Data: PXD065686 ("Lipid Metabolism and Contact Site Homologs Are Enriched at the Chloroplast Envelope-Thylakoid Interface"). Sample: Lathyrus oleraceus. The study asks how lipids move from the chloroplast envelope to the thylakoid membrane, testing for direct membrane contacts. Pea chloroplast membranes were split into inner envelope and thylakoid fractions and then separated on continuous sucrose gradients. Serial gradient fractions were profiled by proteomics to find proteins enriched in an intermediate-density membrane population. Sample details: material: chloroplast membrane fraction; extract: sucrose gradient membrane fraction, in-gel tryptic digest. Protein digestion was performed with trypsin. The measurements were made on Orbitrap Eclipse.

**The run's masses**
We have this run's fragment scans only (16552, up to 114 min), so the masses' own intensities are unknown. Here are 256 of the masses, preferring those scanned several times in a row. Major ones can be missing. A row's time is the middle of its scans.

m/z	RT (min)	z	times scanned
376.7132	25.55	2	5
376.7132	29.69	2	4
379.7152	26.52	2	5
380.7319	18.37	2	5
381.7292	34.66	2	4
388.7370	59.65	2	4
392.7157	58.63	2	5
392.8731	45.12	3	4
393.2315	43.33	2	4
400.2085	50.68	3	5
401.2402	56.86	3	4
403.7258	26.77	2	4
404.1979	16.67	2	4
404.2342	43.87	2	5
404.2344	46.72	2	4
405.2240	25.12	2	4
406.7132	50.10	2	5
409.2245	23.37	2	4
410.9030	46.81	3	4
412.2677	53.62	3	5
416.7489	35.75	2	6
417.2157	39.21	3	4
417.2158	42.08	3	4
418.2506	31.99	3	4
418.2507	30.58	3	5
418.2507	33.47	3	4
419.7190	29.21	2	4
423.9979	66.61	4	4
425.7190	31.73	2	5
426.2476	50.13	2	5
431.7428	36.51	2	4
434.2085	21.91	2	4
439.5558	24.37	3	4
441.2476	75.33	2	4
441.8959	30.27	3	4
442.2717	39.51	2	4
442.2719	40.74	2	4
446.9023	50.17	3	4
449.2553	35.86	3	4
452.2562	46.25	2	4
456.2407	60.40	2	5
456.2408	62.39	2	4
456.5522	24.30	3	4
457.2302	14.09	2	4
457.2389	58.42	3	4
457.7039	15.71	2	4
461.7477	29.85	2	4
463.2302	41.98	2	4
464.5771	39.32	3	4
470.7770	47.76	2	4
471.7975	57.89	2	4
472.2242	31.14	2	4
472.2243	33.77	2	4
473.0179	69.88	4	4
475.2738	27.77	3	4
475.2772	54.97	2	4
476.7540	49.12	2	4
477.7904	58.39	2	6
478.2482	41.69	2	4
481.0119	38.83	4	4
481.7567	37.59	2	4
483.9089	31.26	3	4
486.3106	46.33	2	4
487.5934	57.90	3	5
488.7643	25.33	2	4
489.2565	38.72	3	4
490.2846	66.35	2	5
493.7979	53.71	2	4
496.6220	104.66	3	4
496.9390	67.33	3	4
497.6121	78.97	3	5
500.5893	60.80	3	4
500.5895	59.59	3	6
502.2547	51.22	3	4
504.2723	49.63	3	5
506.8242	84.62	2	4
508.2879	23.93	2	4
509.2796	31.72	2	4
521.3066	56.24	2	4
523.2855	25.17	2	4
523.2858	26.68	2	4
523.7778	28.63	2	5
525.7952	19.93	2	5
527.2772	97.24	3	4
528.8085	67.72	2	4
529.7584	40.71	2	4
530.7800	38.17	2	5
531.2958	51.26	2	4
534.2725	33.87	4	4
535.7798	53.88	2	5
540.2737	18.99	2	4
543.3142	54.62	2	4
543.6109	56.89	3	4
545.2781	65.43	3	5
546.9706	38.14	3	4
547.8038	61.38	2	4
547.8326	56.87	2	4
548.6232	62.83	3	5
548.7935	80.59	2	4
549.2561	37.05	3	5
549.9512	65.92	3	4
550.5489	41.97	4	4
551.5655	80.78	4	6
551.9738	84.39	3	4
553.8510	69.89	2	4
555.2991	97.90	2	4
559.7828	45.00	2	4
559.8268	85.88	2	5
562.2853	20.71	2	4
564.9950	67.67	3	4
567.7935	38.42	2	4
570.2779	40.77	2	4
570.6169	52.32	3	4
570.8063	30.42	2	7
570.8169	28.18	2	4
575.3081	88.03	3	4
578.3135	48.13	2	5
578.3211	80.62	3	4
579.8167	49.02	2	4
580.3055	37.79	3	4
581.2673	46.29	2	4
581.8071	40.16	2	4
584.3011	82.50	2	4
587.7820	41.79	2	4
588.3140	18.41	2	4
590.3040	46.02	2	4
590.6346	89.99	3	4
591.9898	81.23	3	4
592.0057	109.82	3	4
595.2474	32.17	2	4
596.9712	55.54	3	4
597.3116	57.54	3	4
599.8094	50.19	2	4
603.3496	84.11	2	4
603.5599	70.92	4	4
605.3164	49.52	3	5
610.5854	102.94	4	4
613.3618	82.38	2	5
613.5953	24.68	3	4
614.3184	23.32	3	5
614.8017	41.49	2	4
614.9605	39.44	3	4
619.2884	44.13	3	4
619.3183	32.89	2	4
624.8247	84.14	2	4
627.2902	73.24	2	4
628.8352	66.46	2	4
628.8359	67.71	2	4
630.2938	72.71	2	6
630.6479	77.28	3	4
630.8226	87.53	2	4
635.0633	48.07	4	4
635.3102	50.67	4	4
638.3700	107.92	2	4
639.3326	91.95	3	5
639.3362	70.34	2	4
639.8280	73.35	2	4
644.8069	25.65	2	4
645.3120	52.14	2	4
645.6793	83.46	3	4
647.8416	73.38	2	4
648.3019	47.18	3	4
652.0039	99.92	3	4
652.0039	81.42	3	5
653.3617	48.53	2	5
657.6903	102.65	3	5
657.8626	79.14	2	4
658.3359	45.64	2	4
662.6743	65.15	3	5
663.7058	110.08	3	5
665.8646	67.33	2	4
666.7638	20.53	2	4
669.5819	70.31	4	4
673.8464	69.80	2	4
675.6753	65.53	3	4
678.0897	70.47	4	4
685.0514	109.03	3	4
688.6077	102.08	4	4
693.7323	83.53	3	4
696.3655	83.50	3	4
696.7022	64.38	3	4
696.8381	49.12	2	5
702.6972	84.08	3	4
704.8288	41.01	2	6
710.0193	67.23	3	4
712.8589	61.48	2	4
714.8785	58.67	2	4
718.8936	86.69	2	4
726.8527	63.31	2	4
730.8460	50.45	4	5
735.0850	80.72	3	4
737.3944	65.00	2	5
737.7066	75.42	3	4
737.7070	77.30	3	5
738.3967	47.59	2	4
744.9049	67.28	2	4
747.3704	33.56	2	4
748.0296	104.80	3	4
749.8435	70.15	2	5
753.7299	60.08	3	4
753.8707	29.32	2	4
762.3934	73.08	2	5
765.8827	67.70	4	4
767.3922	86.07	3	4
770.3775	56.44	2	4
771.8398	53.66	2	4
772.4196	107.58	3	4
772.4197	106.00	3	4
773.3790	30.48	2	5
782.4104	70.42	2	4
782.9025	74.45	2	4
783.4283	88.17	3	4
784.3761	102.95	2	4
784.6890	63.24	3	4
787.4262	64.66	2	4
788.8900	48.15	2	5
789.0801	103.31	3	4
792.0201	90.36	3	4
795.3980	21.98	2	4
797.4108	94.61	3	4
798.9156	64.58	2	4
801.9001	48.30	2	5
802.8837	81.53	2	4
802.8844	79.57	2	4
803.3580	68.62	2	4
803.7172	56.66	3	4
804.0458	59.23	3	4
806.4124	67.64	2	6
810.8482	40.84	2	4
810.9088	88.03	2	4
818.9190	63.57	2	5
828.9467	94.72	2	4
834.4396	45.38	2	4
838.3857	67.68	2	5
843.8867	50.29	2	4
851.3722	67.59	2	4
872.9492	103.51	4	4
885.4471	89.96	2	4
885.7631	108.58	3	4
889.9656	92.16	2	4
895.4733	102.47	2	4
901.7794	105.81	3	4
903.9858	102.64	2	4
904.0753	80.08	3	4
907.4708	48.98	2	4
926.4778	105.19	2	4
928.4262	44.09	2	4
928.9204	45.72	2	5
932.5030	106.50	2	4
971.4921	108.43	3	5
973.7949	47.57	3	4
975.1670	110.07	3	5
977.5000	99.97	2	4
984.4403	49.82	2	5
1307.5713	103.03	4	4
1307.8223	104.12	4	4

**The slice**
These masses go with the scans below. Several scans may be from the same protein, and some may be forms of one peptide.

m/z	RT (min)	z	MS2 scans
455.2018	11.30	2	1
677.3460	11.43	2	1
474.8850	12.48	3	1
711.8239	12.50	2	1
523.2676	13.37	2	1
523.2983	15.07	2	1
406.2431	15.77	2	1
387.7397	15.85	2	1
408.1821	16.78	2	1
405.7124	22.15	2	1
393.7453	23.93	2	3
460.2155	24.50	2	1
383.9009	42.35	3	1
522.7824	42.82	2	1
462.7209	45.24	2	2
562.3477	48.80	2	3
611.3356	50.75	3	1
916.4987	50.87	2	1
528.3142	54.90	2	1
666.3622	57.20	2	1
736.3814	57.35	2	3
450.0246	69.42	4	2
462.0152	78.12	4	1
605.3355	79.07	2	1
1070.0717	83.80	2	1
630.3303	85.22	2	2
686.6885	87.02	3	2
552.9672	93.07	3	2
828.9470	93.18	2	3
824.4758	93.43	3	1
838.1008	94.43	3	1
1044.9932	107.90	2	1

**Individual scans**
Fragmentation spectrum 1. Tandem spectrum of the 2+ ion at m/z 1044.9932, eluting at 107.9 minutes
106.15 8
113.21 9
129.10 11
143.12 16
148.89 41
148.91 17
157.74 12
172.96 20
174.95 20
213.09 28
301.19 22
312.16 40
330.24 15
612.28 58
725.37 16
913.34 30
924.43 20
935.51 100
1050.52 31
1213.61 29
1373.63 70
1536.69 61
Peaks accounted for: 129.10 [y1-H2O]; 143.12 [a2]; 213.09 [internal PD]; 312.16 [internal PDV]; 612.28 [y5]; 725.37 [y6]; 924.43 [y15²⁺]; 935.51 [y8]; 1213.61 [y10]; 1373.63 [y11]; 1536.69 [y12]
Proposed sequence: GLAPDVYC(cam)YDPLISAFC(cam)K [90%]
Protein: a variant or close relative of Uncharacterized protein (KIW84_063868, A0A9D4WB09)

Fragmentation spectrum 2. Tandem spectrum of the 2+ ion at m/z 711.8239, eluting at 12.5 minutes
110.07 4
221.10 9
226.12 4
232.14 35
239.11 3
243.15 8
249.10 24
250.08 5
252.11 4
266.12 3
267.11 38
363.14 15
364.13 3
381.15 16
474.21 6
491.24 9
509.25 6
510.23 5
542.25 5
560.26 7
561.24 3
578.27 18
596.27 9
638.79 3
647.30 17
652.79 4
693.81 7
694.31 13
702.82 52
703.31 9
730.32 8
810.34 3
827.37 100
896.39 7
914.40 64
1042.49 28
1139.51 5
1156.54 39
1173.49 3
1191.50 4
Peaks accounted for: 110.07 [imm(H)]; 232.14 [y2]; 239.11 [a2]; 243.15 [internal NK]; 249.10 [b2-H2O]; 252.11 [internal HN]; 267.11 [b2]; 363.14 [b3-H2O]; 364.13 [b3-NH3]; 381.15 [b3]; 491.24 [b4-H2O]; 509.25 [b4]; 510.23 [y4]; 578.27 [b5-H2O]; 596.27 [b5]; 638.79 [y11-NH3²⁺]; 647.30 [y11²⁺]; 702.82 [precursor-H2O²⁺]; 703.31 [precursor-NH3²⁺]; 730.32 [y6]; 810.34 [y7-NH3]; 827.37 [y7]; 896.39 [b8-NH3]; 914.40 [y8]; 1042.49 [y9]; 1139.51 [y10-NH3]; 1156.54 [y10]; 1173.49 [b10-H2O]; 1191.50 [b10]
Proposed sequence: EHNKSPGYYDGR [99%]
Protein: Ribulose bisphosphate carboxylase small subunit, chloroplastic 3 (RBCS.3A, P07689) (or a close relative)

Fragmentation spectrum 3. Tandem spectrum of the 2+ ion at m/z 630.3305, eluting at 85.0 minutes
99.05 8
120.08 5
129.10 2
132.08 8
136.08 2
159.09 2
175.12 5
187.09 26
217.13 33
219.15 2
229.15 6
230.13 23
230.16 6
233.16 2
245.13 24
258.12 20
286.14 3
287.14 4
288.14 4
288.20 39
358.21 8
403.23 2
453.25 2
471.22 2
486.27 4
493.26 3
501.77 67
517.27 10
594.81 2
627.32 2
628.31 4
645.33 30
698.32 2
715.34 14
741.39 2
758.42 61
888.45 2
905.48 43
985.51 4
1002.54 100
Peaks accounted for: 120.08 [imm(F)]; 159.09 [imm(W)]; 175.12 [y1]; 217.13 [internal PF-CO]; 230.13 [a2]; 245.13 [internal PF]; 258.12 [b2]; 288.20 [y2]; 358.21 [internal PFL]; 403.23 [y3]; 453.25 [y7²⁺]; 471.22 [internal LQND]; 486.27 [internal PFLQ]; 493.26 [y8-NH3²⁺]; 501.77 [y8²⁺]; 517.27 [y4]; 594.81 [y9²⁺]; 627.32 [y5-H2O]; 628.31 [y5-NH3]; 645.33 [y5]; 715.34 [internal PFLQND]; 741.39 [y6-NH3]; 758.42 [y6]; 888.45 [y7-NH3]; 905.48 [y7]; 985.51 [y8-NH3]; 1002.54 [y8]
Proposed sequence: AWPFLQNDLR [99%]
Protein: 16 kDa subunit of oxygen evolving system of photosystem II (psbQ, Q7Y1T5)

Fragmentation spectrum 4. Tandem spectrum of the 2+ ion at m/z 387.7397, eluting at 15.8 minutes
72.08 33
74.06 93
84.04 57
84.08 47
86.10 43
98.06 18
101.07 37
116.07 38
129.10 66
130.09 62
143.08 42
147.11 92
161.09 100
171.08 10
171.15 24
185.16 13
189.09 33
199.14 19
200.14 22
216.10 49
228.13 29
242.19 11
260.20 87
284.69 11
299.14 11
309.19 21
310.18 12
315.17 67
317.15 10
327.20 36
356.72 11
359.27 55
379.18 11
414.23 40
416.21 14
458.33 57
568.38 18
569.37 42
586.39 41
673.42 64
Peaks accounted for: 72.08 [imm(V)]; 74.06 [a1]; 84.04 [imm(Q-NH3)]; 84.08 [imm(K-NH3)]; 86.10 [imm(L/I)]; 101.07 [imm(Q)]; 129.10 [y1-H2O]; 130.09 [y1-NH3]; 147.11 [y1]; 161.09 [a2]; 171.08 [b2-H2O]; 171.15 [internal VV-CO]; 189.09 [b2]; 199.14 [internal VV]; 200.14 [internal QV-CO]; 216.10 [internal SQ]; 228.13 [internal QV]; 242.19 [y2-H2O]; 260.20 [y2]; 299.14 [b3-H2O]; 315.17 [internal SQV]; 317.15 [b3]; 327.20 [internal QVV]; 359.27 [y3]; 414.23 [internal SQVV]; 416.21 [b4]; 458.33 [y4]; 569.37 [y5-NH3]; 586.39 [y5]; 673.42 [y6]
Proposed sequence: TSQVVIK [99%]
Protein: Translocon at the outer membrane of chloroplasts 64 (TOC64, Q9MUK5)

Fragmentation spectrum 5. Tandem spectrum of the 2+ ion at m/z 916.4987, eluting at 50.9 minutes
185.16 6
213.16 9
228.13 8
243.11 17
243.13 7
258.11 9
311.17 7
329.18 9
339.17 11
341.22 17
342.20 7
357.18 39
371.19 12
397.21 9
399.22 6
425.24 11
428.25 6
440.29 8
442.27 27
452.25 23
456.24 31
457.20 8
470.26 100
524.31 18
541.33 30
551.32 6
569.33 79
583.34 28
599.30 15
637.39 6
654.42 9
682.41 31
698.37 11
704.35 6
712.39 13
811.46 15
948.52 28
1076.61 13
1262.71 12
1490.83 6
Peaks accounted for: 243.11 [b2]; 397.21 [y3]; 457.20 [b4]; 948.52 [y9]; 1076.61 [y10]; 1262.71 [y12]; 1490.83 [y14]
Proposed sequence: NQVDISVKPGAQVVYSK [90%]
Protein: 20 kDa chaperonin, chloroplastic (KIW84_013778, A0A9D5GY82)

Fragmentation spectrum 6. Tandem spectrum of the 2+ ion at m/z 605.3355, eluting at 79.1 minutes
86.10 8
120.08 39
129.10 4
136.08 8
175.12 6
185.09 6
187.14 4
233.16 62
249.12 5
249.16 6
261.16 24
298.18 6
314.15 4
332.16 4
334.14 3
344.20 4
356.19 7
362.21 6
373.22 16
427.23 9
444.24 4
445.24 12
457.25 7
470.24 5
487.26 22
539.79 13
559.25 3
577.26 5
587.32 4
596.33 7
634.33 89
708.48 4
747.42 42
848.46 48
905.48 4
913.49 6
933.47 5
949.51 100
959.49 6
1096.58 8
Peaks accounted for: 86.10 [imm(L/I)]; 120.08 [imm(F)]; 175.12 [y1]; 233.16 [a2]; 249.12 [internal FT]; 261.16 [b2]; 344.20 [b3-H2O]; 356.19 [y3-NH3]; 362.21 [b3]; 373.22 [y3]; 445.24 [b4-H2O]; 470.24 [y4-NH3]; 487.26 [y4]; 539.79 [y9-H2O²⁺]; 596.33 [precursor-H2O²⁺]; 634.33 [y5]; 747.42 [y6]; 848.46 [y7]; 949.51 [y8]; 1096.58 [y9]
Proposed sequence: LFTTIFNPTR [99%]
Protein: peptidylprolyl isomerase (KIW84_062167, A0A9D4W4L5)

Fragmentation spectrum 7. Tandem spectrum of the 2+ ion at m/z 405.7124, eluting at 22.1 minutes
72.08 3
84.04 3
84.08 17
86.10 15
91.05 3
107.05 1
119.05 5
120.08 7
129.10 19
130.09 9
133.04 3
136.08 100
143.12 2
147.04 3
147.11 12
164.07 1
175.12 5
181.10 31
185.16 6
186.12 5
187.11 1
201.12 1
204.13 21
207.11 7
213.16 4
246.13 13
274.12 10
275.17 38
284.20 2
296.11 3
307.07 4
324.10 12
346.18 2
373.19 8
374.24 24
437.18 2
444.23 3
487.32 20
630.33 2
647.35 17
Peaks accounted for: 72.08 [imm(V)]; 84.08 [imm(K-NH3)]; 86.10 [imm(L/I)]; 129.10 [y1-H2O]; 130.09 [y1-NH3]; 133.04 [imm(C(cam))]; 136.08 [imm(Y)]; 147.11 [y1]; 185.16 [internal IV-CO]; 186.12 [y2-H2O]; 187.11 [y2-NH3]; 204.13 [y2]; 213.16 [internal IV]; 246.13 [internal C(cam)I-CO]; 274.12 [internal C(cam)I]; 275.17 [y3]; 284.20 [internal IVA]; 296.11 [a2]; 324.10 [b2]; 373.19 [internal C(cam)IV]; 374.24 [y4]; 437.18 [b3]; 444.23 [internal C(cam)IVA]; 487.32 [y5]; 630.33 [y6-NH3]; 647.35 [y6]
Proposed sequence: YC(cam)IVAGK [99%]
Protein: 3-oxoacyl-[acyl-carrier-protein] synthase I, chloroplastic (KIW84_072307, A0A9D4VL38)

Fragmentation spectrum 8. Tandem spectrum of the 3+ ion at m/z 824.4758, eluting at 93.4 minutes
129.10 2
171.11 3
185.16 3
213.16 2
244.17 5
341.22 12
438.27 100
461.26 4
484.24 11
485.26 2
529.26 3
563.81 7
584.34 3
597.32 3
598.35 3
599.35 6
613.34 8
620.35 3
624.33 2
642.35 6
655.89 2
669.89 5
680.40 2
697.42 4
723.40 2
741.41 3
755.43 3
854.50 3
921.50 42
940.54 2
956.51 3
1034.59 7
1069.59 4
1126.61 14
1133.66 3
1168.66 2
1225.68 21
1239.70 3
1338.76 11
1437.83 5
Peaks accounted for: 129.10 [y1-H2O]; 171.11 [b2]; 185.16 [internal VL-CO]; 213.16 [internal VL]; 244.17 [y2]; 341.22 [y3]; 438.27 [y4]; 461.26 [y9²⁺]; 484.24 [internal PTVAD]; 563.81 [b11²⁺]; 584.34 [b6]; 613.34 [b12²⁺]; 624.33 [y6]; 669.89 [b13²⁺]; 680.40 [b7-NH3]; 697.42 [b7]; 723.40 [y7]; 921.50 [y9]; 940.54 [b9]; 1034.59 [y10]; 1069.59 [b10]; 1126.61 [b11]; 1133.66 [y11]; 1225.68 [b12]; 1338.76 [b13]; 1437.83 [b14]
Proposed sequence: VAVNSLLKDEGVLVIPTVADPPPK [99%]
Protein: Translocon at the outer membrane of chloroplasts 64 (TOC64, Q9MUK5)

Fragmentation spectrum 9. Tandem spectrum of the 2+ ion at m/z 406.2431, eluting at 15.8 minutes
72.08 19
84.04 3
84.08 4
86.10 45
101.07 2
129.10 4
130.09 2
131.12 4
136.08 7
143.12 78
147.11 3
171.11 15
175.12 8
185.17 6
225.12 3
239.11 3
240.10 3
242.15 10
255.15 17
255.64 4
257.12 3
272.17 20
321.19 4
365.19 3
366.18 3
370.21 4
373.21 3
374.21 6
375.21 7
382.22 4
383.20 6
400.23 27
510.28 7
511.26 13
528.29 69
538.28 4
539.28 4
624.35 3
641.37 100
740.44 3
Peaks accounted for: 72.08 [imm(V)]; 84.04 [imm(Q-NH3)]; 86.10 [imm(L/I)]; 101.07 [imm(Q)]; 143.12 [a2]; 171.11 [b2]; 175.12 [y1]; 242.15 [internal IQ]; 255.15 [y2-NH3]; 257.12 [internal QQ]; 272.17 [y2]; 321.19 [y5²⁺]; 370.21 [internal IQQ]; 382.22 [y3-H2O]; 383.20 [y3-NH3]; 400.23 [y3]; 510.28 [y4-H2O]; 511.26 [y4-NH3]; 528.29 [y4]; 624.35 [y5-NH3]; 641.37 [y5]; 740.44 [y6]
Proposed sequence: AVIQQPR [99%]
Protein: ATP-dependent Clp protease proteolytic subunit (KIW84_030541, A0A9D5AWC5)

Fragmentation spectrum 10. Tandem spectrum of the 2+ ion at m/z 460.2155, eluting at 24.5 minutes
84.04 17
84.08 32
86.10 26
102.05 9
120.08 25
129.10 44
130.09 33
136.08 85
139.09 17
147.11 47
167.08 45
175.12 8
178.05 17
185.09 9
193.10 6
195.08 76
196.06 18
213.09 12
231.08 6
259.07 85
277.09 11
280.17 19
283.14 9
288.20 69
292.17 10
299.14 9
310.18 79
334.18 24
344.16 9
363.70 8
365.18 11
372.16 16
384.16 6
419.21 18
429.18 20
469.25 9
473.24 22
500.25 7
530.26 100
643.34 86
Peaks accounted for: 84.04 [imm(E-H2O)]; 84.08 [imm(K-NH3)]; 86.10 [imm(L/I)]; 102.05 [a1]; 129.10 [y1-H2O]; 130.09 [y1-NH3]; 136.08 [imm(Y)]; 147.11 [y1]; 213.09 [b2-CH4SO]; 259.07 [b2-H2O]; 277.09 [b2]; 292.17 [y2-H2O]; 310.18 [y2]; 334.18 [internal LGY]; 372.16 [b3-H2O]; 384.16 [internal GYY]; 429.18 [b4-H2O]; 473.24 [y3]; 530.26 [y4]; 643.34 [y5]
Proposed sequence: EM(ox)LGYYK [99%]
Protein: Translocon at the outer membrane of chloroplasts 64 (TOC64, Q9MUK5)

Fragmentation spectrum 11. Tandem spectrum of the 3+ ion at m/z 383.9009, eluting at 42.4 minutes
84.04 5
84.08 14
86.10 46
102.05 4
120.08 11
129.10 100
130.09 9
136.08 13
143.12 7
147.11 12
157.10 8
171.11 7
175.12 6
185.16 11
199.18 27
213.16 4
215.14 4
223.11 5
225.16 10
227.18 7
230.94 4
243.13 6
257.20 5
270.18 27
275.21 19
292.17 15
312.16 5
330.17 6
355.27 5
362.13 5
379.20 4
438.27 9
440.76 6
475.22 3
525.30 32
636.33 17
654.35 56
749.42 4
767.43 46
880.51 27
Peaks accounted for: 84.04 [imm(E-H2O)]; 84.08 [imm(K-NH3)]; 86.10 [imm(L/I)]; 102.05 [imm(E)]; 129.10 [y1-H2O]; 130.09 [y1-NH3]; 136.08 [imm(Y)]; 143.12 [a2]; 147.11 [y1]; 157.10 [internal GV]; 171.11 [b2]; 185.16 [internal VL-CO]; 199.18 [internal LI-CO]; 213.16 [internal VL]; 215.14 [internal IE-CO]; 227.18 [internal LI]; 243.13 [internal IE]; 257.20 [y2-H2O]; 270.18 [b3]; 275.21 [y2]; 292.17 [internal YK]; 312.16 [internal IES-H2O]; 330.17 [internal IES]; 379.20 [internal SYK]; 438.27 [y3]; 440.76 [y7²⁺]; 525.30 [y4]; 636.33 [y5-H2O]; 654.35 [y5]; 749.42 [y6-H2O]; 767.43 [y6]; 880.51 [y7]
Proposed sequence: LGVLIESYKK [99%]
Protein: GrpE protein homolog (KIW84_053944, A0A9D4WU13)

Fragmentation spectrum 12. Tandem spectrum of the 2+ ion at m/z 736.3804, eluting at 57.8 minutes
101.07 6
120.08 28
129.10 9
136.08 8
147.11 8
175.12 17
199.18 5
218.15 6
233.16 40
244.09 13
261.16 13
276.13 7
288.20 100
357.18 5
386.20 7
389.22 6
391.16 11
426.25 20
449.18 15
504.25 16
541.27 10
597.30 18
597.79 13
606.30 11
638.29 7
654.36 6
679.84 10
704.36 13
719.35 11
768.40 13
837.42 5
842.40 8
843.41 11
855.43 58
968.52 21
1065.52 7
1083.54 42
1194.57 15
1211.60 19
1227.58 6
Peaks accounted for: 101.07 [imm(Q)]; 120.08 [imm(F)]; 129.10 [y1-H2O]; 147.11 [y1]; 218.15 [y2]; 233.16 [a2]; 244.09 [internal QD]; 261.16 [b2]; 276.13 [internal FQ]; 357.18 [internal QDI]; 389.22 [b3]; 391.16 [internal FQD]; 426.25 [y4]; 504.25 [b4]; 541.27 [y5]; 597.30 [y11-H2O²⁺]; 597.79 [y11-NH3²⁺]; 606.30 [y11²⁺]; 654.36 [y6]; 679.84 [y12²⁺]; 704.36 [b6]; 768.40 [y7]; 837.42 [y8-H2O]; 855.43 [y8]; 968.52 [y9]; 1083.54 [y10]; 1194.57 [y11-NH3]; 1211.60 [y11]
Proposed sequence: LFQDISNLDHAAK [99%]
Protein: 16 kDa subunit of oxygen evolving system of photosystem II (psbQ, Q7Y1T5)

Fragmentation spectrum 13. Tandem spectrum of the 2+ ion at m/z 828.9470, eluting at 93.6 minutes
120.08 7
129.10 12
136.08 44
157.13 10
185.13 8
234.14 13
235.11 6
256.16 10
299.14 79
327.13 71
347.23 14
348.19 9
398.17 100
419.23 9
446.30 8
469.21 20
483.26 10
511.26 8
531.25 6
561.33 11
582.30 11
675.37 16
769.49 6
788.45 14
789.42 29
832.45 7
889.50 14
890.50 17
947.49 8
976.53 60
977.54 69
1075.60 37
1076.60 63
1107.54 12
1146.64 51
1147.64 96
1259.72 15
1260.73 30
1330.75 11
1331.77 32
Peaks accounted for: 129.10 [y1-H2O]; 136.08 [imm(Y)]; 157.13 [internal AI-CO]; 185.13 [internal AI]; 234.14 [y2]; 235.11 [internal YA]; 256.16 [internal AIA]; 299.14 [a2]; 327.13 [b2]; 347.23 [y3]; 348.19 [internal YAI]; 398.17 [b3]; 419.23 [internal YAIA]; 446.30 [y4]; 483.26 [a4]; 511.26 [b4]; 561.33 [y5]; 582.30 [b5]; 675.37 [y6]; 788.45 [y7]; 889.50 [y8]; 976.53 [y9]; 977.54 [y9 13C]; 1075.60 [y10]; 1146.64 [y11]; 1259.72 [y12]; 1330.75 [y13]
Proposed sequence: YYAIAVSTLNDVLSK [99%]
Protein: 16 kDa subunit of oxygen evolving system of photosystem II (psbQ, Q7Y1T5)

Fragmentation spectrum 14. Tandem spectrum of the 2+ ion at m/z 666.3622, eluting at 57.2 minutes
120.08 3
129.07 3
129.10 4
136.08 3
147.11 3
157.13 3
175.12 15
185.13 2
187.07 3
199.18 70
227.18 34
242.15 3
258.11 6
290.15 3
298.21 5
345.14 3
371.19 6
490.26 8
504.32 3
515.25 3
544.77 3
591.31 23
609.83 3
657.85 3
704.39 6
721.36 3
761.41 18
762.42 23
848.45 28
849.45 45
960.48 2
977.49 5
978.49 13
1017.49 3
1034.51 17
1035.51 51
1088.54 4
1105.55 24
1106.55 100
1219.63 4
Peaks accounted for: 129.07 [internal AG]; 157.13 [internal LA-CO]; 175.12 [y1]; 185.13 [internal LA]; 187.07 [internal GE]; 199.18 [a2]; 227.18 [b2]; 242.15 [internal LAG]; 258.11 [internal AGE]; 290.15 [y2]; 298.21 [b3]; 345.14 [internal AGES]; 371.19 [internal LAGE]; 490.26 [y4]; 591.31 [y5]; 609.83 [y12²⁺]; 657.85 [precursor-NH3²⁺]; 704.39 [y6]; 761.41 [y7]; 848.45 [y8]; 977.49 [y9]; 1017.49 [y10-NH3]; 1034.51 [y10]; 1105.55 [y11]
Proposed sequence: LLAGESGITSIDR [99%]
Protein: 3-oxoacyl-[acyl-carrier-protein] synthase I, chloroplastic (KIW84_072307, A0A9D4VL38)

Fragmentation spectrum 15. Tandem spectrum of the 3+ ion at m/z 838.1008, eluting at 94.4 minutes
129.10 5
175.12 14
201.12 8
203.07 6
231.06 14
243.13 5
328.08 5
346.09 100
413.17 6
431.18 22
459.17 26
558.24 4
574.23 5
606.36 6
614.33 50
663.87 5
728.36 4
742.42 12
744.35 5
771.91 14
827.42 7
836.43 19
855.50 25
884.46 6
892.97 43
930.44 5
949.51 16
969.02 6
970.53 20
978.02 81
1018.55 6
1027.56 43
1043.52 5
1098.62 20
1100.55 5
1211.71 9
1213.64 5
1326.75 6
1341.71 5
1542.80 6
Peaks accounted for: 175.12 [y1]; 203.07 [a2]; 231.06 [b2]; 243.13 [internal LE]; 328.08 [b3-H2O]; 346.09 [b3]; 431.18 [a4]; 459.17 [b4]; 558.24 [b5]; 606.36 [y10²⁺]; 614.33 [y5]; 663.87 [y11²⁺]; 742.42 [y6]; 771.91 [y13²⁺]; 827.42 [y14-H2O²⁺]; 836.43 [y14²⁺]; 855.50 [y7]; 884.46 [y15-NH3²⁺]; 892.97 [y15²⁺]; 949.51 [y16²⁺]; 969.02 [y17-H2O²⁺]; 970.53 [y8]; 978.02 [y17²⁺]; 1018.55 [y18-H2O²⁺]; 1027.56 [y18²⁺]; 1098.62 [y9]; 1211.71 [y10]; 1326.75 [y11]; 1542.80 [y13]
Proposed sequence: DDDIVGILETDDIKDLKPLNDR [99%]
Protein: 20 kDa chaperonin, chloroplastic (KIW84_013778, A0A9D5GY82)

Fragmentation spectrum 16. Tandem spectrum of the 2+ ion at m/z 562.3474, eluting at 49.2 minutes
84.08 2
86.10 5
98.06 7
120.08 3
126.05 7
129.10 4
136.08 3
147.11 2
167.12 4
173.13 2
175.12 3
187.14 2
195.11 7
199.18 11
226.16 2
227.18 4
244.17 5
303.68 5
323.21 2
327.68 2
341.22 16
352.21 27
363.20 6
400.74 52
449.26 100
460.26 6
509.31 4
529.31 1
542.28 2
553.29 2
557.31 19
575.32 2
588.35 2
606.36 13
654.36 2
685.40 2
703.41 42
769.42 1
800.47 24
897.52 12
Peaks accounted for: 84.08 [imm(K-NH3)]; 86.10 [imm(L/I)]; 129.10 [y1-H2O]; 147.11 [y1]; 167.12 [internal PP-CO]; 195.11 [internal PP]; 199.18 [a2]; 226.16 [y2-H2O]; 227.18 [b2]; 244.17 [y2]; 303.68 [y6²⁺]; 323.21 [y3-H2O]; 341.22 [y3]; 352.21 [y7²⁺]; 363.20 [internal PPPA]; 400.74 [y8²⁺]; 449.26 [y9²⁺]; 460.26 [internal PPPPA]; 509.31 [y5]; 557.31 [internal PPPPPA]; 606.36 [y6]; 703.41 [y7]; 800.47 [y8]; 897.52 [y9]
Proposed sequence: LLPPPPPAPPK [99%]
Protein: Translocon at the outer membrane of chloroplasts 64 (TOC64, Q9MUK5)

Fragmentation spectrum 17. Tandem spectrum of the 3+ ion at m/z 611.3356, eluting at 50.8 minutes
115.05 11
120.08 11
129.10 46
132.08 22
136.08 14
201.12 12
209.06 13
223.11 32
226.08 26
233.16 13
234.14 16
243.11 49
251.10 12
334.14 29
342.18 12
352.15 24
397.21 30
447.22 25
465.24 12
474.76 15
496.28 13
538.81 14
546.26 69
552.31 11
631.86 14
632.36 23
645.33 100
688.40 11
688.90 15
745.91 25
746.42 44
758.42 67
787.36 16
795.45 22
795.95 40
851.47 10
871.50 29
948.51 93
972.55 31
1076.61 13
The same neutral mass as scan 5, in a different charge state and at about the same time. Shared peaks include that scan's b2, y3, y9 and y10.
Peaks accounted for: 129.10 [y1-H2O]; 136.08 [imm(Y)]; 226.08 [b2-NH3]; 234.14 [y2]; 243.11 [b2]; 342.18 [b3]; 397.21 [y3]; 474.76 [y9²⁺]; 496.28 [y4]; 538.81 [y10²⁺]; 552.31 [internal PGAQVV]; 631.86 [y12²⁺]; 688.40 [y13²⁺]; 688.90 [y13²⁺ 13C]; 745.91 [y14²⁺]; 746.42 [y14²⁺ 13C]; 795.45 [y15²⁺]; 795.95 [y15²⁺ 13C]; 851.47 [y8]; 948.51 [y9]; 1076.61 [y10]
Proposed sequence: NQVDISVKPGAQVVYSK [99%]
Protein: 20 kDa chaperonin, chloroplastic (KIW84_013778, A0A9D5GY82)
Another precursor seems to contribute: SYTLIVGANER/2 at m/z 611.83, with 251.10 [b2]; 352.15 [b3]; 465.24 [b4]; 546.26 [y5]; 645.33 [y6]; 758.42 [y7]; 871.50 [y8]; 972.55 [y9]

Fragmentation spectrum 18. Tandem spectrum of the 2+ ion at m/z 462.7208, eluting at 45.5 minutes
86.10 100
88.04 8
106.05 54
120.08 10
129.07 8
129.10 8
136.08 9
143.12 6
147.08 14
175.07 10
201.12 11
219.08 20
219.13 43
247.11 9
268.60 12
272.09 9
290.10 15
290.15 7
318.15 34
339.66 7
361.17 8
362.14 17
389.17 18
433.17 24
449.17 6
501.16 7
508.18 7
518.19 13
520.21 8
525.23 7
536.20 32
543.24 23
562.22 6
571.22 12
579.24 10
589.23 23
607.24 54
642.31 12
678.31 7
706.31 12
Peaks accounted for: 86.10 [imm(L/I)]; 88.04 [y1-H2O]; 106.05 [y1]; 147.08 [a2]; 175.07 [b2]; 201.12 [y2-H2O]; 219.08 [internal M(ox)A]; 219.13 [y2]; 247.11 [internal VM(ox)]; 272.09 [b3-H2O]; 290.10 [b3]; 318.15 [internal VM(ox)A]; 361.17 [a4]; 362.14 [internal DVM(ox)]; 389.17 [b4]; 433.17 [internal DVM(ox)A]; 449.17 [internal SDVM(ox)]; 518.19 [b5-H2O]; 536.20 [b5]; 543.24 [b6-CH4SO]; 579.24 [a6]; 589.23 [b6-H2O]; 607.24 [b6]; 642.31 [b7-CH4SO]; 678.31 [a7]; 706.31 [b7]
Proposed sequence: SSDVM(ox)AVLS [99%]
Protein: 20 kDa chaperonin, chloroplastic (KIW84_013778, A0A9D5GY82)

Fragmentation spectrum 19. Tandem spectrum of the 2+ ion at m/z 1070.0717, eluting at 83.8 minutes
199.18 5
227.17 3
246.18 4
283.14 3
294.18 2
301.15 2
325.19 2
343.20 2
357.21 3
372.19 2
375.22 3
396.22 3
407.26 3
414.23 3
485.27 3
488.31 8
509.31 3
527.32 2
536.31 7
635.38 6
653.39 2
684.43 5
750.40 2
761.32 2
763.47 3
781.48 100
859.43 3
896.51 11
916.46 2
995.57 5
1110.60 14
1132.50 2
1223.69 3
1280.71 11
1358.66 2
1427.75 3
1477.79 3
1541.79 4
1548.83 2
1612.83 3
Peaks accounted for: 199.18 [a2]; 227.17 [b2]; 246.18 [y2]; 294.18 [internal PPV]; 301.15 [internal AGTA]; 343.20 [internal IAGT]; 357.21 [y3-H2O]; 375.22 [y3]; 407.26 [internal PPVL]; 488.31 [y4]; 509.31 [b6-H2O]; 527.32 [b6]; 536.31 [internal PPVLE]; 635.38 [internal PPVLEV]; 684.43 [y6]; 763.47 [y7-H2O]; 781.48 [y7]; 859.43 [b9]; 896.51 [y8]; 916.46 [b10]; 995.57 [y9]; 1110.60 [y10]; 1223.69 [y11]; 1280.71 [y12]; 1358.66 [b14]; 1427.75 [y13]; 1477.79 [y14-CH4SO]; 1541.79 [y14]; 1548.83 [y15-CH4SO]; 1612.83 [y15]
Proposed sequence: IIAGTAANM(ox)GIDVDPPVLEVK [99%]
Protein: Large ribosomal subunit protein uL11c (KIW84_053169, A0A9D5AIF5)

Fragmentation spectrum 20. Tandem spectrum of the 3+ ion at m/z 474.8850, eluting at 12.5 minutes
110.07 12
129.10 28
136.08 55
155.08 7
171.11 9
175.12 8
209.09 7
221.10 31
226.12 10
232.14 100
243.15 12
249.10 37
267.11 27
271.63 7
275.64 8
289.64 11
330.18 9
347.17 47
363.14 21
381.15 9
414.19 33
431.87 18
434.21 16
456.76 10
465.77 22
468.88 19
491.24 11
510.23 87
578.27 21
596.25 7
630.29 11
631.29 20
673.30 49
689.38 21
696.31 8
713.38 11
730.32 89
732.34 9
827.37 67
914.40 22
Same neutral mass as scan 2, in a different charge state and at about the same time. Shared peaks include that scan's b2, b3, y2, y4, y6, y7 and y8.
Peaks accounted for: 110.07 [imm(H)]; 136.08 [imm(Y)]; 155.08 [internal PG]; 175.12 [y1]; 232.14 [y2]; 243.15 [internal NK]; 249.10 [b2-H2O]; 267.11 [b2]; 289.64 [b5-H2O²⁺]; 330.18 [internal NKS]; 347.17 [y3]; 363.14 [b3-H2O]; 381.15 [b3]; 414.19 [y7²⁺]; 431.87 [y11³⁺]; 468.88 [precursor-H2O³⁺]; 491.24 [b4-H2O]; 510.23 [y4]; 578.27 [b5-H2O]; 673.30 [y5]; 730.32 [y6]; 732.34 [b7-H2O]; 827.37 [y7]; 914.40 [y8]
Proposed sequence: EHNKSPGYYDGR [99%]
Protein: Ribulose bisphosphate carboxylase small subunit, chloroplastic 3 (RBCS.3A, P07689) (or a close relative)

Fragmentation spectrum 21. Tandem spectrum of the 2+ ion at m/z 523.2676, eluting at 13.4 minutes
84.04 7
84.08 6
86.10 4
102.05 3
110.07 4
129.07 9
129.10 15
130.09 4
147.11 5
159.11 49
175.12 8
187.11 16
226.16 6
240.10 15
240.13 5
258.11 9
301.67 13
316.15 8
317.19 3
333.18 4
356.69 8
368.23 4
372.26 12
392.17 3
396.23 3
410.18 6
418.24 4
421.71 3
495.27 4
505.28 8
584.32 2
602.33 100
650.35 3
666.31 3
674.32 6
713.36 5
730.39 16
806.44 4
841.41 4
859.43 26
Peaks accounted for: 84.04 [imm(E-H2O)]; 102.05 [imm(E)]; 159.11 [a2]; 175.12 [y1]; 187.11 [b2]; 240.10 [internal EQ-H2O]; 258.11 [internal EQ]; 301.67 [y6²⁺]; 316.15 [b3]; 317.19 [y3]; 356.69 [y7-H2O²⁺]; 418.24 [y4]; 421.71 [y8-NH3²⁺]; 505.28 [y5]; 584.32 [y6-H2O]; 602.33 [y6]; 713.36 [y7-NH3]; 730.39 [y7]; 859.43 [y8]
Proposed sequence: SVEQPSTAAR [99%]
Protein: GrpE protein homolog (KIW84_053944, A0A9D4WU13)

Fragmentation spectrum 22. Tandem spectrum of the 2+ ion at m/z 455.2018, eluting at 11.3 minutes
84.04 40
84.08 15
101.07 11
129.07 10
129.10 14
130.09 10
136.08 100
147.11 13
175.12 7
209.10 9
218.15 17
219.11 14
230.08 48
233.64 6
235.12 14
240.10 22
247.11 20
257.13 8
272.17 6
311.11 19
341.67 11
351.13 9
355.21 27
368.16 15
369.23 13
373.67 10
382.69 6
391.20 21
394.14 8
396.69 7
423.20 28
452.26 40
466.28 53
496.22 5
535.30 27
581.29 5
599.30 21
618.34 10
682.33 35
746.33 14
Peaks accounted for: 84.08 [imm(K-NH3)]; 129.10 [y1-H2O]; 130.09 [y1-NH3]; 136.08 [imm(Y)]; 147.11 [y1]; 218.15 [y2]; 247.11 [b2-CH4SO]; 311.11 [b2]; 341.67 [y6-CH4SO²⁺]; 355.21 [y3]; 373.67 [y6²⁺]; 394.14 [b3-CH4SO]; 423.20 [precursor-CH4SO²⁺]; 452.26 [y4]; 535.30 [y5-CH4SO]; 599.30 [y5]; 682.33 [y6-CH4SO]; 746.33 [y6]
Proposed sequence: YM(ox)M(ox)PHAK [99%]
Protein: ATP-dependent Clp protease proteolytic subunit (KIW84_030541, A0A9D5AWC5)

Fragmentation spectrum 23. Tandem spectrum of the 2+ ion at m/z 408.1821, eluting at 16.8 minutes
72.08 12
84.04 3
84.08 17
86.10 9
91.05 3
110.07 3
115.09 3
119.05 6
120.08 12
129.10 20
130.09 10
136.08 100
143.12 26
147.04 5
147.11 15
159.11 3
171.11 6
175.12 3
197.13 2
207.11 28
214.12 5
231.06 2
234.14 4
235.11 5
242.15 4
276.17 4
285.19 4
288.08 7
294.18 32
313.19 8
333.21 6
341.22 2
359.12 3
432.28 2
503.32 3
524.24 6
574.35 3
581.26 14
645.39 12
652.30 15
Peaks accounted for: 84.08 [imm(K-NH3)]; 120.08 [imm(F)]; 129.10 [y1-H2O]; 130.09 [y1-NH3]; 136.08 [imm(Y)]; 147.11 [y1]; 207.11 [a2]; 231.06 [internal N(deam)D]; 235.11 [b2]; 276.17 [y2-H2O]; 288.08 [internal GN(deam)D]; 294.18 [y2]; 359.12 [internal AGN(deam)D]; 524.24 [y4]; 581.26 [y5]; 652.30 [y6]
Proposed sequence: YAGN(deam)DFK [95%]
Protein: 20 kDa chaperonin, chloroplastic (KIW84_013778, A0A9D5GY82)

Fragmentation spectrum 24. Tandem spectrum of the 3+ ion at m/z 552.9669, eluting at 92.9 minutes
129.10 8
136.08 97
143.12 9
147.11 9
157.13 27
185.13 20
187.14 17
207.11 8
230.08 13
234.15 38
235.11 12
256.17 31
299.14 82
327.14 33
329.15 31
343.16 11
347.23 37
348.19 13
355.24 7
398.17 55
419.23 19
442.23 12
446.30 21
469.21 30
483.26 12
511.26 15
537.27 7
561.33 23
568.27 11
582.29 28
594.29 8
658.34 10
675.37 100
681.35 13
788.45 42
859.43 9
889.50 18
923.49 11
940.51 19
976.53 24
The same neutral mass as scan 13, at another charge. Recurring here: scan 13's y2, y3, y4, y5, y6, y7, y8 and y9.
Peaks accounted for: 129.10 [y1-H2O]; 136.08 [imm(Y)]; 147.11 [y1]; 157.13 [internal AI-CO]; 185.13 [internal AI]; 207.11 [internal YA-CO]; 230.08 [internal ND]; 234.15 [y2]; 235.11 [internal YA]; 256.17 [internal AIA]; 299.14 [a2]; 327.14 [b2]; 329.15 [internal NDV]; 343.16 [internal LND]; 347.23 [y3]; 348.19 [internal YAI]; 355.24 [internal AIAV]; 398.17 [b3]; 419.23 [internal YAIA]; 442.23 [internal LNDV]; 446.30 [y4]; 483.26 [a4]; 511.26 [b4]; 561.33 [y5]; 582.29 [b5]; 658.34 [y6-NH3]; 675.37 [y6]; 788.45 [y7]; 889.50 [y8]; 976.53 [y9]
Proposed sequence: YYAIAVSTLNDVLSK [99%]
Protein: 16 kDa subunit of oxygen evolving system of photosystem II (psbQ, Q7Y1T5)

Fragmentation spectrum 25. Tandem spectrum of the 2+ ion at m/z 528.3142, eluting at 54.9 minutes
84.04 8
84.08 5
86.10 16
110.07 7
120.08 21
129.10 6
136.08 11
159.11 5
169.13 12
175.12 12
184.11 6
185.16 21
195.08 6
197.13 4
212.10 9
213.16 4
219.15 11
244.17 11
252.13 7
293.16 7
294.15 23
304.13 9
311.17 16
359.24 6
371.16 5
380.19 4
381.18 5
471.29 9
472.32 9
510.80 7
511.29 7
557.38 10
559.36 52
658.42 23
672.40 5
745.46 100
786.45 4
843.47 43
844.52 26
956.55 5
Peaks accounted for: 86.10 [imm(L/I)]; 169.13 [internal PV-CO]; 175.12 [y1]; 184.11 [a2]; 195.08 [b2-NH3]; 197.13 [internal PV]; 212.10 [b2]; 293.16 [b3-H2O]; 294.15 [b3-NH3]; 311.17 [b3]; 359.24 [y3]; 380.19 [b4-H2O]; 381.18 [b4-NH3]; 471.29 [y9²⁺]; 472.32 [y4]; 559.36 [y5]; 658.42 [y6]; 745.46 [y7]; 844.52 [y8]
Proposed sequence: NPVSVSLIAR [99%]
Protein: Translocon at the outer membrane of chloroplasts 64 (TOC64, Q9MUK5)

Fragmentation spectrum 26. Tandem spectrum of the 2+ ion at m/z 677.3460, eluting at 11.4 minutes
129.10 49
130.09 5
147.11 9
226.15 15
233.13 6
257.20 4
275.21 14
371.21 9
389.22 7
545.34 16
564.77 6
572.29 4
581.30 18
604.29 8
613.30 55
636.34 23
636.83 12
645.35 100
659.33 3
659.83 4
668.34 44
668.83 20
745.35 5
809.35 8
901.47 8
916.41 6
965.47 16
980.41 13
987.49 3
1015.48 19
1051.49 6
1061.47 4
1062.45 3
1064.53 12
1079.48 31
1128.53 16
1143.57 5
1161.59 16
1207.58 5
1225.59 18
Peaks accounted for: 129.10 [y1-H2O]; 130.09 [y1-NH3]; 147.11 [y1]; 226.15 [b2]; 257.20 [y2-H2O]; 275.21 [y2]; 371.21 [b3-H2O]; 389.22 [b3]; 545.34 [y5]; 564.77 [y10²⁺]; 581.30 [y11-CH4SO²⁺]; 604.29 [b11²⁺]; 613.30 [y11²⁺]; 645.35 [precursor-CH4SO²⁺]; 668.34 [precursor-H2O²⁺]; 668.83 [precursor-NH3²⁺]; 745.35 [b7-CH4SO]; 809.35 [b7]; 901.47 [y9-CH4SO]; 916.41 [b9-CH4SO]; 965.47 [y9]; 980.41 [b9]; 1015.48 [b10-CH4SO]; 1051.49 [a10]; 1061.47 [b10-H2O]; 1062.45 [b10-NH3]; 1064.53 [y10-CH4SO]; 1079.48 [b10]; 1128.53 [y10]; 1143.57 [b11-CH4SO]; 1161.59 [y11-CH4SO]; 1207.58 [b11]; 1225.59 [y11]
Proposed sequence: KPYGTM(ox)DGNVKK [99%]
Protein: Cytochrome P450 monooxygenase 37 (KIW84_044339, A0A9D5AVA3)

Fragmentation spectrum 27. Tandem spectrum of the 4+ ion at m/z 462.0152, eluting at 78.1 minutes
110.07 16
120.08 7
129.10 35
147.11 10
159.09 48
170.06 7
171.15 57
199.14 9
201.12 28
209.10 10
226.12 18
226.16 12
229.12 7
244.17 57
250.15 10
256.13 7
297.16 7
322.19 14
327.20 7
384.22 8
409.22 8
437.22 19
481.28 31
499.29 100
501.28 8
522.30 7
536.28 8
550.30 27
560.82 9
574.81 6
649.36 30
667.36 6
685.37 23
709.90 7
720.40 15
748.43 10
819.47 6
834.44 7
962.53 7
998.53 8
Peaks accounted for: 110.07 [imm(H)]; 129.10 [y1-H2O]; 147.11 [y1]; 159.09 [imm(W)]; 171.15 [a2]; 199.14 [b2]; 201.12 [internal DL-CO]; 209.10 [internal AH]; 226.16 [y2-H2O]; 229.12 [internal DL]; 244.17 [y2]; 250.15 [y5²⁺]; 256.13 [internal PGT]; 322.19 [internal LAH]; 327.20 [y3-H2O]; 384.22 [y4-H2O]; 437.22 [internal DLAH]; 481.28 [y5-H2O]; 499.29 [y5]; 667.36 [y6-H2O]; 685.37 [y6]; 709.90 [y13²⁺]; 748.43 [b7]
Proposed sequence: VVDLAHLVANKWPGTPK [99%]
Protein: Glyceraldehyde-3-phosphate dehydrogenase B, chloroplastic (GAPB, P12859)

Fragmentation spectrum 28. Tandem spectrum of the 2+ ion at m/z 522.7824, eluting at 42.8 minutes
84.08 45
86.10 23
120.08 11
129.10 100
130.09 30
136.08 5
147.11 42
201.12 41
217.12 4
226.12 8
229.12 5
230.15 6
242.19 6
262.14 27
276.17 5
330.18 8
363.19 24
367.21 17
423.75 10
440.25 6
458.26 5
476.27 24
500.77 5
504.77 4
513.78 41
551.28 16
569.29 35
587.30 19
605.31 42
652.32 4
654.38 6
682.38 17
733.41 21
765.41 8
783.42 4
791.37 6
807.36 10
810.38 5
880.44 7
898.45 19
Peaks accounted for: 84.08 [imm(K-NH3)]; 86.10 [imm(L/I)]; 129.10 [y1-H2O]; 130.09 [y1-NH3]; 147.11 [y1]; 201.12 [internal SL]; 242.19 [internal LK]; 262.14 [y2]; 363.19 [y3]; 367.21 [y6²⁺]; 423.75 [y7²⁺]; 440.25 [b4]; 458.26 [y4-H2O]; 476.27 [y4]; 513.78 [precursor-H2O²⁺]; 551.28 [b5-H2O]; 569.29 [b5]; 587.30 [y5-H2O]; 605.31 [y5]; 654.38 [a6]; 682.38 [b6]; 733.41 [y6]; 765.41 [b7-H2O]; 783.42 [b7]; 880.44 [b8-H2O]; 898.45 [b8]
Proposed sequence: (pyro)-QSLKELTDK [99%]
Protein: 16 kDa subunit of oxygen evolving system of photosystem II (psbQ, Q7Y1T5)

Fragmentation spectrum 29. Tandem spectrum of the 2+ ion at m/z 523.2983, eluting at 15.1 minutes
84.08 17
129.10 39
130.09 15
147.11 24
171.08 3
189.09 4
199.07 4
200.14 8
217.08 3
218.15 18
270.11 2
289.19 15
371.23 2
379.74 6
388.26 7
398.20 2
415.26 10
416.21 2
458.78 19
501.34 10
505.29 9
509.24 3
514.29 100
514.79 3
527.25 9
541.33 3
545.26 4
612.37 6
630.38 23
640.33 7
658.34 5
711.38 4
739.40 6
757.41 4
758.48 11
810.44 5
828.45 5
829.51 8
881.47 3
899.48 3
Peaks accounted for: 84.08 [imm(K-NH3)]; 129.10 [y1-H2O]; 130.09 [y1-NH3]; 147.11 [y1]; 189.09 [a2]; 199.07 [b2-H2O]; 200.14 [y2-H2O]; 217.08 [b2]; 218.15 [y2]; 270.11 [b3-H2O]; 289.19 [y3]; 371.23 [y4-NH3]; 379.74 [y7²⁺]; 388.26 [y4]; 398.20 [b4-H2O]; 415.26 [y8²⁺]; 416.21 [b4]; 458.78 [y9²⁺]; 501.34 [y5]; 514.29 [precursor-H2O²⁺]; 514.79 [precursor-NH3²⁺]; 527.25 [b5-H2O]; 545.26 [b5]; 612.37 [y6-H2O]; 630.38 [y6]; 640.33 [b6-H2O]; 658.34 [b6]; 739.40 [b7-H2O]; 757.41 [b7]; 758.48 [y7]; 810.44 [b8-H2O]; 828.45 [b8]; 829.51 [y8]; 881.47 [b9-H2O]; 899.48 [b9]
Proposed sequence: ESAKEIVAAK [99%]
Protein: 16 kDa subunit of oxygen evolving system of photosystem II (psbQ, Q7Y1T5)

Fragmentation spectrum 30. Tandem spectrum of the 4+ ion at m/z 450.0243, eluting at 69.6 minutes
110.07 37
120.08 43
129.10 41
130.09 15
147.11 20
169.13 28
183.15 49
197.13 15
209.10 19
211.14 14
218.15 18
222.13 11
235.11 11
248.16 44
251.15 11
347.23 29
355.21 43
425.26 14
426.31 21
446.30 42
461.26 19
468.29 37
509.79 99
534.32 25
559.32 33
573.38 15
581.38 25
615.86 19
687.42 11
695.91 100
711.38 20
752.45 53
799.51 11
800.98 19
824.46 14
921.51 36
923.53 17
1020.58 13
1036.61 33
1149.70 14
Peaks accounted for: 110.07 [imm(H)]; 129.10 [y1-H2O]; 130.09 [y1-NH3]; 147.11 [y1]; 169.13 [a2]; 183.15 [internal PI-CO]; 197.13 [b2]; 209.10 [internal HA]; 211.14 [internal PI]; 218.15 [y2]; 251.15 [internal IH]; 355.21 [y3]; 425.26 [y16⁴⁺]; 468.29 [y4]; 534.32 [y15³⁺]; 559.32 [b11²⁺]; 581.38 [y5]; 695.91 [y13²⁺]; 752.45 [y14²⁺]; 800.98 [y15²⁺]
Proposed sequence: VPPIGLRPATDVLIHAK [99%]
Protein: ATP-dependent Clp protease proteolytic subunit (KIW84_030541, A0A9D5AWC5)
Another precursor seems to contribute: KLIAFNTLVVTK/3 at m/z 449.62, with 248.16 [y2]; 347.23 [y3]; 426.31 [b4]; 446.30 [y4]; 573.38 [b5]; 687.42 [b6]

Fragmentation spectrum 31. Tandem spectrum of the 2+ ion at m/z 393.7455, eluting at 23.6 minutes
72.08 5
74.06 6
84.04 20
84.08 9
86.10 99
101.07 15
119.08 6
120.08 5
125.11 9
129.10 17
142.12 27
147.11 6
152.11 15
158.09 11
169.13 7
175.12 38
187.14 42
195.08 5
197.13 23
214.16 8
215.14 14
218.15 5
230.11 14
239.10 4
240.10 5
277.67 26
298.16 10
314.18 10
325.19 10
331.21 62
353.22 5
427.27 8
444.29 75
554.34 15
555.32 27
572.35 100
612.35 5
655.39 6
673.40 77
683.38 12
Peaks accounted for: 72.08 [imm(V)]; 74.06 [imm(T)]; 84.04 [imm(Q-NH3)]; 86.10 [imm(L/I)]; 101.07 [imm(Q)]; 158.09 [y1-NH3]; 175.12 [y1]; 187.14 [a2]; 197.13 [b2-H2O]; 215.14 [b2]; 230.11 [internal TQ]; 314.18 [y3-NH3]; 325.19 [b3-H2O]; 331.21 [y3]; 427.27 [y4-NH3]; 444.29 [y4]; 555.32 [y5-NH3]; 572.35 [y5]; 655.39 [y6-H2O]; 673.40 [y6]
Proposed sequence: LTQLGVR [90%]
Protein: (S)-ureidoglycine aminohydrolase cupin domain-containing protein (KIW84_063535, A0A9D4WBI4)

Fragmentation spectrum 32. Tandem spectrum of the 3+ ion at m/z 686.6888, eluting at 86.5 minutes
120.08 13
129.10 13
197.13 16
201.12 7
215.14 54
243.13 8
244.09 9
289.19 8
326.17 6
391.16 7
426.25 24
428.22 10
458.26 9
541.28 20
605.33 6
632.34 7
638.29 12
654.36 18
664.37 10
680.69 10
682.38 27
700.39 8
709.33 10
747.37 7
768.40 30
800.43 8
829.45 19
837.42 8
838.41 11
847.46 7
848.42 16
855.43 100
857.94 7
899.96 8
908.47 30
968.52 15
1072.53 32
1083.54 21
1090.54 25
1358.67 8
Compared with scan 12, this peptide measures about 586.30 Da heavier. Shared peaks include scan 12's y4, y5, y6, y7, y8, y9 and y10. Moved by the same mass: that scan's b2 to 847.46 (b7 here), b4 to 1090.54 (b9 here).
Peaks accounted for: 120.08 [imm(F)]; 129.10 [y1-H2O]; 201.12 [y2-NH3]; 215.14 [a2]; 243.13 [b2]; 244.09 [internal QD]; 289.19 [y3]; 326.17 [b3-H2O]; 391.16 [internal FQD]; 426.25 [y4]; 428.22 [y8²⁺]; 458.26 [internal LTDK]; 541.28 [y5]; 654.36 [y6]; 680.69 [precursor-H2O³⁺]; 682.38 [b6-H2O]; 700.39 [b6]; 768.40 [y7]; 800.43 [y14²⁺]; 829.45 [b7-H2O]; 837.42 [y8-H2O]; 838.41 [y8-NH3]; 847.46 [b7]; 855.43 [y8]; 857.94 [y15²⁺]; 899.96 [y16-NH3²⁺]; 908.47 [y16²⁺]; 968.52 [y9]; 1072.53 [b9-H2O]; 1083.54 [y10]; 1090.54 [b9]; 1358.67 [y12]
Proposed sequence: ELTDKLFQDISNLDHAAK [99%]
Protein: 16 kDa subunit of oxygen evolving system of photosystem II (psbQ, Q7Y1T5)

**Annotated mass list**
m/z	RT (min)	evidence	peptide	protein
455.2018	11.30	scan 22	YM(ox)M(ox)PHAK	ATP-dependent Clp protease proteolytic subunit (A0A9D5AWC5)
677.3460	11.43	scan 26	KPYGTM(ox)DGNVKK	Cytochrome P450 monooxygenase 37 (A0A9D5AVA3)
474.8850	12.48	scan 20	EHNKSPGYYDGR	RBCS.3A (or a close relative)
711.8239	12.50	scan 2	EHNKSPGYYDGR	RBCS.3A (or a close relative)
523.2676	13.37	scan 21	SVEQPSTAAR	GrpE protein homolog (A0A9D4WU13)
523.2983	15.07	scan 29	ESAKEIVAAK	psbQ
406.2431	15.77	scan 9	AVIQQPR	ATP-dependent Clp protease proteolytic subunit (A0A9D5AWC5)
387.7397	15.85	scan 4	TSQVVIK	TOC64
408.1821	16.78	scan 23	YAGN(deam)DFK	20 kDa chaperonin, chloroplastic (A0A9D5GY82)
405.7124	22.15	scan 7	YC(cam)IVAGK	3-oxoacyl-[acyl-carrier-protein] synthase I, chloroplastic (A0A9D4VL38)
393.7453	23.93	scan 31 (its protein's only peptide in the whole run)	LTQLGVR	(S)-ureidoglycine aminohydrolase cupin domain-containing protein (A0A9D4WBI4) (rests on one peptide)
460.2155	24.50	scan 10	EM(ox)LGYYK	TOC64
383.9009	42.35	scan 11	LGVLIESYKK	GrpE protein homolog (A0A9D4WU13)
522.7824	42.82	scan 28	(pyro)-QSLKELTDK	psbQ
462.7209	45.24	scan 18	SSDVM(ox)AVLS	20 kDa chaperonin, chloroplastic (A0A9D5GY82)
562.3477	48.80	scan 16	LLPPPPPAPPK	TOC64
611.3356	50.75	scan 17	NQVDISVKPGAQVVYSK	20 kDa chaperonin, chloroplastic (A0A9D5GY82)
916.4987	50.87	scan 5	NQVDISVKPGAQVVYSK	20 kDa chaperonin, chloroplastic (A0A9D5GY82)
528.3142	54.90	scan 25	NPVSVSLIAR	TOC64
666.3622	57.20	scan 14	LLAGESGITSIDR	3-oxoacyl-[acyl-carrier-protein] synthase I, chloroplastic (A0A9D4VL38)
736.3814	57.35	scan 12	LFQDISNLDHAAK	psbQ
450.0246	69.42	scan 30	VPPIGLRPATDVLIHAK	ATP-dependent Clp protease proteolytic subunit (A0A9D5AWC5)
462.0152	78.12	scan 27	VVDLAHLVANKWPGTPK	GAPB
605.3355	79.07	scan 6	LFTTIFNPTR	peptidylprolyl isomerase (A0A9D4W4L5)
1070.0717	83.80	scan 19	IIAGTAANM(ox)GIDVDPPVLEVK	Large ribosomal subunit protein uL11c (A0A9D5AIF5)
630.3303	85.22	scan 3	AWPFLQNDLR	psbQ
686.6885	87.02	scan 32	ELTDKLFQDISNLDHAAK	psbQ
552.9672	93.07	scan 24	YYAIAVSTLNDVLSK	psbQ
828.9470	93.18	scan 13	YYAIAVSTLNDVLSK	psbQ
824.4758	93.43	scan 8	VAVNSLLKDEGVLVIPTVADPPPK	TOC64
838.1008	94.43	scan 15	DDDIVGILETDDIKDLKPLNDR	20 kDa chaperonin, chloroplastic (A0A9D5GY82)
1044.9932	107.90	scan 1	GLAPDVYC(cam)YDPLISAFC(cam)K	a variant or close relative of Uncharacterized protein (A0A9D4WB09)

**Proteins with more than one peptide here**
- Scans 3, 12, 13, 24, 28, 29 and 32: 6 peptides of 16 kDa subunit of oxygen evolving system of photosystem II (psbQ, Q7Y1T5). These scans cover residues 139-148, 155-164, 187-208 and 218-232 of its 234 residues.
- Scans 4, 8, 10, 16 and 25: 5 peptides of Translocon at the outer membrane of chloroplasts 64 (TOC64, Q9MUK5). These scans cover residues 46-56, 253-259, 364-387, 427-436 and 556-562 of its 593 residues.
- Scans 5, 15, 17, 18 and 23: 4 peptides of 20 kDa chaperonin, chloroplastic (KIW84_013778, A0A9D5GY82). These scans cover residues 112-128, 146-167, 228-234 and 246-254 of its 254 residues.
- Scans 7 and 14: 2 peptides of 3-oxoacyl-[acyl-carrier-protein] synthase I, chloroplastic (KIW84_072307, A0A9D4VL38). These scans cover residues 101-113 and 150-156 of its 489 residues.
- Scans 9, 22 and 30: 3 peptides of ATP-dependent Clp protease proteolytic subunit (KIW84_030541, A0A9D5AWC5). These scans cover residues 220-250 of its 329 residues.
- Scans 11 and 21: 2 peptides of GrpE protein homolog (KIW84_053944, A0A9D4WU13). These scans cover residues 82-91 and 281-290 of its 294 residues.